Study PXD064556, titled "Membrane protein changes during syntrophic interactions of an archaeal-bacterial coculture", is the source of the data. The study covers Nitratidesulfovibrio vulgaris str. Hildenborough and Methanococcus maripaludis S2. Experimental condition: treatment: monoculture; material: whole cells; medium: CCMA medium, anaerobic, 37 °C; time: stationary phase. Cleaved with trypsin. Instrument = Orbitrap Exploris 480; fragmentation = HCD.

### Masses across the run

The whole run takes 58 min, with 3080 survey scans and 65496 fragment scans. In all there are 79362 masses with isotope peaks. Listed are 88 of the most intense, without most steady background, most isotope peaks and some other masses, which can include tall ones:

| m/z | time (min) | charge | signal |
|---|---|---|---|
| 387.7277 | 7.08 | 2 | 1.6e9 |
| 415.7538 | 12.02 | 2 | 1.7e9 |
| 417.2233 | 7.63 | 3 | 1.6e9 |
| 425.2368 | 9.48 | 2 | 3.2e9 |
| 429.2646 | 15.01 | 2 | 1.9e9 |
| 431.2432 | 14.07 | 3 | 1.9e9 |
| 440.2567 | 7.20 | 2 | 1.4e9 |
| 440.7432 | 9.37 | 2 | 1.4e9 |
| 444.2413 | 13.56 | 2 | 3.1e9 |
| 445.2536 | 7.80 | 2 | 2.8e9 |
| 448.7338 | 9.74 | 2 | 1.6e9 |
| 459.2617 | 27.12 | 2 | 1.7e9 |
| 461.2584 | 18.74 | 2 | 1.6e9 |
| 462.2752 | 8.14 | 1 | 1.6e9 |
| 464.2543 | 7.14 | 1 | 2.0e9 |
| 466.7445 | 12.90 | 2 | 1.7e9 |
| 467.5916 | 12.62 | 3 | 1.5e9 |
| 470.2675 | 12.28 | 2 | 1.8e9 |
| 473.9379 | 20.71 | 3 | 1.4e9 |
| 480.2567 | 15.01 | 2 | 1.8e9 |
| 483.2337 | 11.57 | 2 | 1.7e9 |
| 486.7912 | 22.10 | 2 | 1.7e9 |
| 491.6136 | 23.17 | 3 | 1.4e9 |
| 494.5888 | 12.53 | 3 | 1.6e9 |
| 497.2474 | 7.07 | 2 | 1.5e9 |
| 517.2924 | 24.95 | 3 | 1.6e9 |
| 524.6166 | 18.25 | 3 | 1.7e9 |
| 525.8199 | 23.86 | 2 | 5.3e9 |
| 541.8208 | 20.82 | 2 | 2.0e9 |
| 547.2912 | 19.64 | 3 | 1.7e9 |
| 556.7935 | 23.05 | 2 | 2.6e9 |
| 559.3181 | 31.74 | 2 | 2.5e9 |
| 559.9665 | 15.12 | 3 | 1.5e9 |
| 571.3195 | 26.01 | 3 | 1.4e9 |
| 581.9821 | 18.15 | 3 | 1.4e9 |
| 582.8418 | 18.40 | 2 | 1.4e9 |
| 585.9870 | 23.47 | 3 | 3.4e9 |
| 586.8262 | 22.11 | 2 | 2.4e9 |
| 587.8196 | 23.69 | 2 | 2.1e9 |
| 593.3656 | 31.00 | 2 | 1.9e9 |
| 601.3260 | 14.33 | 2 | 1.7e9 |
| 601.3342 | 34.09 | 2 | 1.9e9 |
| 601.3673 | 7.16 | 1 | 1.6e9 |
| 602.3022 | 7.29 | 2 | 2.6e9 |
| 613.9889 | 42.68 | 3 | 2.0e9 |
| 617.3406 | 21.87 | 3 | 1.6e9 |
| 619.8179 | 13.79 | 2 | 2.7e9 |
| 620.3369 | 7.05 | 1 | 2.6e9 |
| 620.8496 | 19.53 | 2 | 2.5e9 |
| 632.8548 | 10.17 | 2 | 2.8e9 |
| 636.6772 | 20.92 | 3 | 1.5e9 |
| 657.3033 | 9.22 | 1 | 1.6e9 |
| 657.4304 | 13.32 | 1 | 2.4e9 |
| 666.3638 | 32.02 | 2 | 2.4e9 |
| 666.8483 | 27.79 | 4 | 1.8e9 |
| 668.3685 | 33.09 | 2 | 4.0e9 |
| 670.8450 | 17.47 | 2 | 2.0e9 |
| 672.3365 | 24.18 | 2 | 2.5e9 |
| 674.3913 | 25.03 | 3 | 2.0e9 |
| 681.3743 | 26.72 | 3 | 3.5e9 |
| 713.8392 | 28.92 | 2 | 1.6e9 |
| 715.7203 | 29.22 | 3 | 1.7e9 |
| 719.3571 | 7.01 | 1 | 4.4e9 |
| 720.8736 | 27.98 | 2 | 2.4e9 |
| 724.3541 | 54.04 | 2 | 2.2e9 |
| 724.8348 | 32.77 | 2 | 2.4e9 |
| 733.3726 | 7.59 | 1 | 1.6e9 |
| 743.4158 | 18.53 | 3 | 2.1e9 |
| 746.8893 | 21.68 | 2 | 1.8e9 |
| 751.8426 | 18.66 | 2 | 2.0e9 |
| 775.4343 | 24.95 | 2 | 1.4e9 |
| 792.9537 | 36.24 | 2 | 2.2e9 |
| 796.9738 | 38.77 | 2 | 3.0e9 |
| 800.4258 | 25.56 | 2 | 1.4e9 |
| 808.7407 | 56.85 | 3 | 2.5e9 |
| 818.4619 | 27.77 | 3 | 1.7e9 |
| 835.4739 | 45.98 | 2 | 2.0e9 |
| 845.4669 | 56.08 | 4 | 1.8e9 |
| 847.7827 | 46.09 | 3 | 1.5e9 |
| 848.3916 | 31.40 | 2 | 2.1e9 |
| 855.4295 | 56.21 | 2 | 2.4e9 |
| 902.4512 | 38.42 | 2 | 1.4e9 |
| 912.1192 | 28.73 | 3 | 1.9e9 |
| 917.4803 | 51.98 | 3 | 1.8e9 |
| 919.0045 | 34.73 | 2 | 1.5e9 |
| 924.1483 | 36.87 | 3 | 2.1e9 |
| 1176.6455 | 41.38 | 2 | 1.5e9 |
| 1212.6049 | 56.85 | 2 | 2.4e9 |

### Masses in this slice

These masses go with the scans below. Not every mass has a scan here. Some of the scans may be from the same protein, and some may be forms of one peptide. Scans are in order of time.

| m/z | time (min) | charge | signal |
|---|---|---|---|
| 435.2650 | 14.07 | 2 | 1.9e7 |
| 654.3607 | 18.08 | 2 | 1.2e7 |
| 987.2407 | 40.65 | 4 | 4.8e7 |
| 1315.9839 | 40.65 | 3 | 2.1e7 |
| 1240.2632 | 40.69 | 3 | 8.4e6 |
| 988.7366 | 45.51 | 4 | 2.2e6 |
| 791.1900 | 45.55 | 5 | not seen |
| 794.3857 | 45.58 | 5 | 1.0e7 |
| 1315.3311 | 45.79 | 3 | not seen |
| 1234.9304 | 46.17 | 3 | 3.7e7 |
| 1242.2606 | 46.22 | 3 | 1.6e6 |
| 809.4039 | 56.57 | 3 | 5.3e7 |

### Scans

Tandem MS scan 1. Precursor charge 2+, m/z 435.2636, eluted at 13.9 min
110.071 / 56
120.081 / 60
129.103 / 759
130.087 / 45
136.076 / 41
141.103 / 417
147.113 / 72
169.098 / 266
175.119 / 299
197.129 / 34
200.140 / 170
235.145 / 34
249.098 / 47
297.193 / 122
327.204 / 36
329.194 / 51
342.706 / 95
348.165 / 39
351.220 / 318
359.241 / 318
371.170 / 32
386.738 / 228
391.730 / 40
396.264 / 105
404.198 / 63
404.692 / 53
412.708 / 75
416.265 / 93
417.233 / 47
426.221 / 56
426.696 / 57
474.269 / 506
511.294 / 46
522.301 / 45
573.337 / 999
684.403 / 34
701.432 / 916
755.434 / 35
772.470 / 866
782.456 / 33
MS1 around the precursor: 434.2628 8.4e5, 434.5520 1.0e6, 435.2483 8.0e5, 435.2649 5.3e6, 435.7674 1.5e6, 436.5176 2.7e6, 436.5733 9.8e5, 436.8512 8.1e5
Annotated peaks:
175.119	y1
359.241	y3
474.269	y4
573.337	y5
701.432	y6
351.220	y6++
772.470	y7
386.738	y7++
169.098	b2
297.193	b3
396.264	b4
511.294	b5
684.403	y6-NH3
342.706	y6-NH3++
141.103	a2
200.140	int AK
Peptide: PAKVDAIR
Estimated confidence: 0.99
Protein: 5,10-methylenetetrahydromethanopterin reductase (mer, Q6M159)

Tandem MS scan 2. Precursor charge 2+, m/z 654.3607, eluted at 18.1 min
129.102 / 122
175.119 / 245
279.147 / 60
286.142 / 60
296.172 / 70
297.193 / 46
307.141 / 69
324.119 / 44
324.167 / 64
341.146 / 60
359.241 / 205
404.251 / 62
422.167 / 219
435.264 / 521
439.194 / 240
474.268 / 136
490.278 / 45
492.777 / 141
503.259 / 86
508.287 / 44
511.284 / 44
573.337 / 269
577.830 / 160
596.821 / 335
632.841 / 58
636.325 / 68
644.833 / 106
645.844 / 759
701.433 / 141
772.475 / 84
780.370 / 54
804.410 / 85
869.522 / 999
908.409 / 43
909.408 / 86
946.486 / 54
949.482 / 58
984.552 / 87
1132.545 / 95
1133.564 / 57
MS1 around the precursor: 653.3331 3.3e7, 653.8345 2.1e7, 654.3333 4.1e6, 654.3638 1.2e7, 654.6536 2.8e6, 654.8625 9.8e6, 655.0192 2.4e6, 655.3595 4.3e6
Relative to scan 1, the neutral mass is about 438.19 Da heavier. Shared peaks include scan 1's y1, y3, y4, y5, y6 and y7. Moved by the same mass: that scan's b5 to 949.482 (b9 here).
Annotated peaks:
175.119	y1
359.241	y3
474.268	y4
573.337	y5
701.433	y6
772.475	y7
869.522	y8
435.264	y8++
984.552	y9
492.777	y9++
577.830	y11++
324.167	b3
439.194	b4
949.482	b9
296.172	a3
645.844	precursor-NH3++
286.142	int GID
297.193	int PAK
Peptide: H(+15.99)GIDPAKVDAIR
Estimated confidence: 0.90
Protein: 5,10-methylenetetrahydromethanopterin reductase (mer, Q6M159)

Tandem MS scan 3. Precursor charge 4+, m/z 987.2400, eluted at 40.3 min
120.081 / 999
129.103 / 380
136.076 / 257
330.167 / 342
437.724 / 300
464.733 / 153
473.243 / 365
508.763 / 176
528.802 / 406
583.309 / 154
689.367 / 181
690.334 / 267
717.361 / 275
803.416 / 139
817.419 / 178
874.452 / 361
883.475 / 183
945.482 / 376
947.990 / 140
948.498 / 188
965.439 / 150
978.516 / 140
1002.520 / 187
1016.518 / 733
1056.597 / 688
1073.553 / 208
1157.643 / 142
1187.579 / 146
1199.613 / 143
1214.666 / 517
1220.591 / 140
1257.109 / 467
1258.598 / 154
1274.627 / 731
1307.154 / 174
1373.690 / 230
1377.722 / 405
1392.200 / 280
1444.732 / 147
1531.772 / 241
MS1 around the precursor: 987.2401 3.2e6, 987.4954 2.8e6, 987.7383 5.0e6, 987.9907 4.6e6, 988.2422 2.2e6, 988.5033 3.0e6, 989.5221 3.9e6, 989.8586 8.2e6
Annotated peaks:
1056.597	y9
528.802	y9++
1157.643	y10
1214.666	y11
1377.722	y12
689.367	y12++
883.475	y16++
947.990	y17++
1257.109	y22++
817.419	b8
874.452	b9
437.724	b9++
945.482	b10
473.243	b10++
1016.518	b11
508.763	b11++
717.361	b15++
129.103	y1-H2O
464.733	b10-NH3++
120.081	imm. F
136.076	imm. Y
948.498	y17++ isotope
Peptide: AGLKEGNFGAAFGNVDENM(+15.99)LEGFALYGTPEEVVEKVK
Estimated confidence: 0.90
Protein: 5,10-methylenetetrahydromethanopterin reductase (mer, Q6M159)

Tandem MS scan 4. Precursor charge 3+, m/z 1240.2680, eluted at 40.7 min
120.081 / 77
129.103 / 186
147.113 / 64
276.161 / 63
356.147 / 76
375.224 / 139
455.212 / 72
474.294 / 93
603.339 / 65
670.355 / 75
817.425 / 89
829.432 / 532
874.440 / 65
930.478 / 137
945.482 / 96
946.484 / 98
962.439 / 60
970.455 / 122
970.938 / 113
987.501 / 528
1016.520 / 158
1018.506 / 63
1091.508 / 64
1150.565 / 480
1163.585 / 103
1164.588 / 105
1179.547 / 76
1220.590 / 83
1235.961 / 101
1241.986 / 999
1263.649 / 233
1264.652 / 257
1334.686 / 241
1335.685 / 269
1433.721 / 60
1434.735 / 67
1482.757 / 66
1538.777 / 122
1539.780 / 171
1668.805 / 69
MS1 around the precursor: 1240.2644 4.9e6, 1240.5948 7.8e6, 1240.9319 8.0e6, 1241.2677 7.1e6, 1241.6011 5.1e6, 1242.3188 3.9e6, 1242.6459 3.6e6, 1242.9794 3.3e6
Relative to scan 3, this peptide measures about 227.15 Da lighter. Recurring here: that scan's b8, b9, b10 and b11. Moved by the same mass: scan 3's y9 to 829.432 (y7 here), y10 to 930.478 (y8 here), y11 to 987.501 (y9 here), y12 to 1150.565 (y10 here).
Annotated peaks:
147.113	y1
375.224	y3
474.294	y4
603.339	y5
829.432	y7
930.478	y8
987.501	y9
1150.565	y10
1263.649	y11
1334.686	y12
1538.777	y14
670.355	b7
817.425	b8
874.440	b9
945.482	b10
1016.520	b11
1163.585	b12
1433.721	b15
129.103	y1-H2O
356.147	int PEE
455.212	int PEEV
120.081	imm. F
946.484	b10 isotope
1164.588	b12 isotope
1264.652	y11 isotope
1335.685	y12 isotope
1434.735	b15 isotope
1539.780	y14 isotope
Peptide: AGLKEGNFGAAFGNVDENM(+15.99)LEGFALYGTPEEVVEK
Estimated confidence: 0.99
Protein: 5,10-methylenetetrahydromethanopterin reductase (mer, Q6M159)

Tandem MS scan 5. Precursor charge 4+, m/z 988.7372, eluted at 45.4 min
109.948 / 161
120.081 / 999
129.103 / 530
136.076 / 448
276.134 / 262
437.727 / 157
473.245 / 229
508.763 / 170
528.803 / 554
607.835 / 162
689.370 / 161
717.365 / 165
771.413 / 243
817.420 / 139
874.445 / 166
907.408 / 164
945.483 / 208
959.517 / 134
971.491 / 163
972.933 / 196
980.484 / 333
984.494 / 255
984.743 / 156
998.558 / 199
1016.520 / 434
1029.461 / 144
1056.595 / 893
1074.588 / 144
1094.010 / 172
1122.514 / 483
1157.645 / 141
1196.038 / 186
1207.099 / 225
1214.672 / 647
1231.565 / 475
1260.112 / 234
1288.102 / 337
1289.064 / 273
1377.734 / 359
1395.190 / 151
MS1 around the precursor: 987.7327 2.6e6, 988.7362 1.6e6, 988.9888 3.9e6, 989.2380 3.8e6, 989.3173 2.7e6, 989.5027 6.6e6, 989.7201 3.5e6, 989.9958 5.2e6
Annotated peaks:
1056.595	y9
528.803	y9++
1157.645	y10
1214.672	y11
607.835	y11++
1377.734	y12
689.370	y12++
1260.112	y22++
1395.190	y25++
817.420	b8
874.445	b9
437.727	b9++
945.483	b10
473.245	b10++
1016.520	b11
508.763	b11++
717.365	b15++
907.408	b18++
972.933	b19++
1094.010	b21++
1122.514	b22++
1196.038	b23++
1231.565	b24++
1288.102	b25++
129.103	y1-H2O
276.134	int FGA
120.081	imm. F
136.076	imm. Y
Peptide: AGLKEGNFGAAFGNVDENMLEGFALYGTPEEVVEKVK and a sodium ion in place of a proton (+21.982 Da), position not fixed by the fragments
Estimated confidence: 0.40
Protein: 5,10-methylenetetrahydromethanopterin reductase (mer, Q6M159), if the peptide is right

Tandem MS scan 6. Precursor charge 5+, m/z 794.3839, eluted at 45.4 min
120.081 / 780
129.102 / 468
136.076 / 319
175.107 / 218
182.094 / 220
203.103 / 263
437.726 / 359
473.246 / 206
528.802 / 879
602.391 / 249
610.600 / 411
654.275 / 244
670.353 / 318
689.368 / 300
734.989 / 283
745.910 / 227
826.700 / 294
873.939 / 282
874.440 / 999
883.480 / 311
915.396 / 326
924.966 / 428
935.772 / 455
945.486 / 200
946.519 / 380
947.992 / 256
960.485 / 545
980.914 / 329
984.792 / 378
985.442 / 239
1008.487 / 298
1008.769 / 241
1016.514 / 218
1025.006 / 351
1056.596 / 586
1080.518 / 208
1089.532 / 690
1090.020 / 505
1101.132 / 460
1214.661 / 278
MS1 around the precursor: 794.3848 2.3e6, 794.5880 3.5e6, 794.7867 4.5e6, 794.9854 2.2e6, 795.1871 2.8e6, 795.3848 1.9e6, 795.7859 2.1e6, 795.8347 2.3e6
Annotated peaks:
602.391	y5
1056.596	y9
528.802	y9++
1214.661	y11
689.368	y12++
745.910	y13++
883.480	y16++
947.992	y17++
935.772	y25+++
984.792	y26+++
1008.487	y27+++
670.353	b7
874.440	b9
437.726	b9++
945.486	b10
473.246	b10++
1016.514	b11
915.396	b18++
980.914	b19++
129.102	y1-H2O
120.081	imm. F
136.076	imm. Y
Peptide: AGLKEGNFGAAFGNVDENMLEGFALYGTPEEVVEKVK with a calcium ion in place of two protons (+37.947 Da); the site is not settled
Estimated confidence: 0.40
Protein: 5,10-methylenetetrahydromethanopterin reductase (mer, Q6M159), if the peptide is right

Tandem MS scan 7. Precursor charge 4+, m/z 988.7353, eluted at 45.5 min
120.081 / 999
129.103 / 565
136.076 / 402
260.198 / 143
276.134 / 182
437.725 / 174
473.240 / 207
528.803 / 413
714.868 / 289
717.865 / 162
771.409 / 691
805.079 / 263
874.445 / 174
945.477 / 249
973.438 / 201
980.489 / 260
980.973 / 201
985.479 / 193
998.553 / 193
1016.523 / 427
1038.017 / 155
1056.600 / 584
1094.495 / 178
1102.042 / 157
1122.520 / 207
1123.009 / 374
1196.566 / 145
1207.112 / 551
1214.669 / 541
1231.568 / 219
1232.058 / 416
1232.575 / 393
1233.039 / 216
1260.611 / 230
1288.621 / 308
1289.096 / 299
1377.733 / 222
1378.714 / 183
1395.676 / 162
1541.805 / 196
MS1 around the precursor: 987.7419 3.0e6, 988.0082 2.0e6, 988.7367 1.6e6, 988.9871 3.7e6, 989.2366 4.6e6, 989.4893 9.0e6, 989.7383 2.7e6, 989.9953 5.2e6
Annotated peaks:
1056.600	y9
528.803	y9++
1214.669	y11
1377.733	y12
874.445	b9
437.725	b9++
945.477	b10
473.240	b10++
1016.523	b11
1122.520	b22++
1231.568	b24++
129.103	y1-H2O
276.134	int FGA
120.081	imm. F
136.076	imm. Y
Peptide: AGLKEGNFGAAFGNVDENMLEGFALYGTPEEVVEKVK with a sodium ion in place of a proton (+21.982 Da); the site is not settled
Estimated confidence: 0.40
Protein: 5,10-methylenetetrahydromethanopterin reductase (mer, Q6M159), if the peptide is right

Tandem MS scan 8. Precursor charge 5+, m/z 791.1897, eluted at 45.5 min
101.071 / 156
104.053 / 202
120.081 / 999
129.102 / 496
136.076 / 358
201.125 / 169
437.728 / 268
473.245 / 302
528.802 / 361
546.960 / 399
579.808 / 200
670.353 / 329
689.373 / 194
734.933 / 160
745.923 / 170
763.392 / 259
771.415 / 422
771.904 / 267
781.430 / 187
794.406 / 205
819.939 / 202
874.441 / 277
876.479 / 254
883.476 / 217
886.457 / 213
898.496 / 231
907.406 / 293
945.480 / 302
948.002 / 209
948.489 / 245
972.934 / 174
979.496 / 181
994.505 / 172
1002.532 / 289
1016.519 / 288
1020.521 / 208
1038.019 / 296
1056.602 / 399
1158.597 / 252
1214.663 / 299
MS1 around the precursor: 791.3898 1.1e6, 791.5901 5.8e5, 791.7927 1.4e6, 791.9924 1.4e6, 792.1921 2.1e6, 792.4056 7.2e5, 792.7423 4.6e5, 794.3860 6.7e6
Annotated peaks:
1056.602	y9
528.802	y9++
1214.663	y11
689.373	y12++
745.923	y13++
781.430	y14++
883.476	y16++
948.002	y17++
670.353	b7
874.441	b9
437.728	b9++
945.480	b10
473.245	b10++
1016.519	b11
907.406	b18++
972.934	b19++
129.102	y1-H2O
101.071	a2
104.053	imm. M
120.081	imm. F
136.076	imm. Y
Peptide: AGLKEGNFGAAFGNVDENMLEGFALYGTPEEVVEKVK plus a sodium ion in place of a proton (+21.982 Da), site not determined
Estimated confidence: 0.40
Protein: 5,10-methylenetetrahydromethanopterin reductase (mer, Q6M159), if the peptide is right

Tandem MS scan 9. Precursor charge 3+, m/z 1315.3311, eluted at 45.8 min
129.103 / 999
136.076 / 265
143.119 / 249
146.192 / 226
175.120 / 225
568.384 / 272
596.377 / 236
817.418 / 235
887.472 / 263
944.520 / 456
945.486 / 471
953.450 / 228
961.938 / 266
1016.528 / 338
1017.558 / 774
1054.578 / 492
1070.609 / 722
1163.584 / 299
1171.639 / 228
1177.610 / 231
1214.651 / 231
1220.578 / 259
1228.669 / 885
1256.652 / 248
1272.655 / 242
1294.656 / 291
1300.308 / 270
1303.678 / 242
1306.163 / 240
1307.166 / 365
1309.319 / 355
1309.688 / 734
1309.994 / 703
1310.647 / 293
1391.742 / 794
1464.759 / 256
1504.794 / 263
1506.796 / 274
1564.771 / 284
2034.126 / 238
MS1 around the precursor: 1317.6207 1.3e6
Annotated peaks:
1070.609	y9
1171.639	y10
1228.669	y11
1391.742	y12
817.418	b8
945.486	b10
1016.528	b11
1163.584	b12
961.938	b19++
1220.578	b24++
129.103	y1-H2O
1309.319	precursor-H2O+++
136.076	imm. Y
Peptide: AGLKEGNFGAAFGNVDENMLEGFALYGTPEEVVEK(+14.02)VK
Estimated confidence: 0.15
Lower-ranked matches: AGLKEGNFGAAFGNVDENMLEGFALYGTPE(+14.02)EVVEKVK 0.05; AGLKEGNFGAAFGNVDENMLEGFALYGTPEE(+14.02)VVEKVK 0.05; AGLKEGNFGAAFGNVDENMLEGFALYGTPEEVVE(+14.02)KVK 0.05
Same sequence; the site is what is uncertain.
Protein: 5,10-methylenetetrahydromethanopterin reductase (mer, Q6M159), if the peptide is right

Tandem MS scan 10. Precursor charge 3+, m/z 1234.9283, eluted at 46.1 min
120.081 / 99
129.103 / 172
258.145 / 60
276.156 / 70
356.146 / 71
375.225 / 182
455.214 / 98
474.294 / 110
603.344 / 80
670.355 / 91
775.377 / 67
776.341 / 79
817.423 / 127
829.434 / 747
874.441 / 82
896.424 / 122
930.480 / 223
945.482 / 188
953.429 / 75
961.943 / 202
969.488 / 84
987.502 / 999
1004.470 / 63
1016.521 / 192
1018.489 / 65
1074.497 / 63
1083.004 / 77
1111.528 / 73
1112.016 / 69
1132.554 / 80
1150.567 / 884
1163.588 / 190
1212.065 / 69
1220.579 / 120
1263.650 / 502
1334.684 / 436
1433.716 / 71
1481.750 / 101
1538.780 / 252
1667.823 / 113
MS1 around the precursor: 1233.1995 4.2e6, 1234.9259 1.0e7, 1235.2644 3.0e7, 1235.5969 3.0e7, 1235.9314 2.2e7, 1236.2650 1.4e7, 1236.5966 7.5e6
Compared with scan 4, the neutral mass is about 16.02 Da lighter. Shared peaks include that scan's y5, y7, y8, y9, y10, y11, y12 and y14.
Annotated peaks:
276.156	y2
375.225	y3
474.294	y4
603.344	y5
829.434	y7
930.480	y8
987.502	y9
1150.567	y10
1263.650	y11
1334.684	y12
1481.750	y13
1538.780	y14
1667.823	y15
670.355	b7
817.423	b8
874.441	b9
945.482	b10
1016.521	b11
1163.588	b12
1433.716	b15
896.424	b18++
961.943	b19++
1018.489	b20++
1083.004	b21++
1111.528	b22++
1220.579	b24++
129.103	y1-H2O
258.145	y2-H2O
969.488	y9-H2O
1132.554	y10-H2O
953.429	b19-NH3++
1074.497	b21-NH3++
1212.065	b24-NH3++
356.146	int PEE
455.214	int PEEV
120.081	imm. F
Peptide: AGLKEGNFGAAFGNVDENMLEGFALYGTPEEVVEK
Estimated confidence: 0.99
Protein: 5,10-methylenetetrahydromethanopterin reductase (mer, Q6M159)

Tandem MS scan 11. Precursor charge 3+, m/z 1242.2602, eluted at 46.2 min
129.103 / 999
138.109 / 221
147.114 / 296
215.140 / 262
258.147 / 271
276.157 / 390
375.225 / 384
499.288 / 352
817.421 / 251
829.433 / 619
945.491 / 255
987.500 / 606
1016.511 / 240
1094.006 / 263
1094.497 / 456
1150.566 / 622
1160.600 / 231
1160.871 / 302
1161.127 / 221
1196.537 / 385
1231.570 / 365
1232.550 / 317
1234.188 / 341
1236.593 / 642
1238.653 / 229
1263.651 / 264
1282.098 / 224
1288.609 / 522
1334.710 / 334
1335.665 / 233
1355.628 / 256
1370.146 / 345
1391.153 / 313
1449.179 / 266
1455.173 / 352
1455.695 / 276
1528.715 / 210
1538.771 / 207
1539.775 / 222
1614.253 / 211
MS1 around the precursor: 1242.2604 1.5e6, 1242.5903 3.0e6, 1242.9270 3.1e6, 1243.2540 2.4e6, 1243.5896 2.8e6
Annotated peaks:
147.114	y1
276.157	y2
375.225	y3
829.433	y7
987.500	y9
1150.566	y10
1263.651	y11
1334.710	y12
1538.771	y14
499.288	b5
817.421	b8
945.491	b10
1016.511	b11
1094.006	b21++
1231.570	b24++
129.103	y1-H2O
258.147	y2-H2O
1236.593	precursor-NH3+++
1539.775	y14 isotope
Peptide: AGLKEGNFGAAFGNVDENMLEGFALYGTPEEVVEK with a sodium ion in place of a proton (+21.982 Da) (unlocalised)
Estimated confidence: 0.40
Protein: 5,10-methylenetetrahydromethanopterin reductase (mer, Q6M159), if the peptide is right

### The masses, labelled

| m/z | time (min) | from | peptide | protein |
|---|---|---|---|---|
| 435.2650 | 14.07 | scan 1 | PAKVDAIR | mer |
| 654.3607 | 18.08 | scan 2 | H(+15.99)GIDPAKVDAIR | mer |
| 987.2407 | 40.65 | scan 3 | AGLKEGNFGAAFGNVDENM(+15.99)LEGFALYGTPEEVVEKVK | mer |
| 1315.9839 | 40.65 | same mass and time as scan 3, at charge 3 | AGLKEGNFGAAFGNVDENM(+15.99)LEGFALYGTPEEVVEKVK | mer |
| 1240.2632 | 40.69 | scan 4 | AGLKEGNFGAAFGNVDENM(+15.99)LEGFALYGTPEEVVEK | mer |
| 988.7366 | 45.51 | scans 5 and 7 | AGLKEGNFGAAFGNVDENMLEGFALYGTPEEVVEKVK plus a sodium ion in place of a proton (+21.982 Da), site not determined (only a guess) | mer, if the peptide is right |
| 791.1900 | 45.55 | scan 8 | AGLKEGNFGAAFGNVDENMLEGFALYGTPEEVVEKVK plus a sodium ion in place of a proton (+21.982 Da), site not determined (only a guess) | mer, if the peptide is right |
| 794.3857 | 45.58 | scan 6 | AGLKEGNFGAAFGNVDENMLEGFALYGTPEEVVEKVK with a calcium ion in place of two protons (+37.947 Da); the site is not settled (only a guess) | mer, if the peptide is right |
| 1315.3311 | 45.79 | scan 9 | AGLKEGNFGAAFGNVDENMLEGFALYGTPEEVVEK(+14.02)VK (only a guess) | mer, if the peptide is right |
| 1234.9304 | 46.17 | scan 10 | AGLKEGNFGAAFGNVDENMLEGFALYGTPEEVVEK | mer |
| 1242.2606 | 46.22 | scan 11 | AGLKEGNFGAAFGNVDENMLEGFALYGTPEEVVEK with a sodium ion in place of a proton (+21.982 Da); the site is not settled (only a guess) | mer, if the peptide is right |
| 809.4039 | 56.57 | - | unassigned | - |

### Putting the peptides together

- Scans 1, 2, 3, 4 and 10: 4 peptides of 5,10-methylenetetrahydromethanopterin reductase (mer, Q6M159). These scans cover residues 237-285 of its 320 residues. Scans 5, 6, 7, 8, 9 and 11 may belong here too.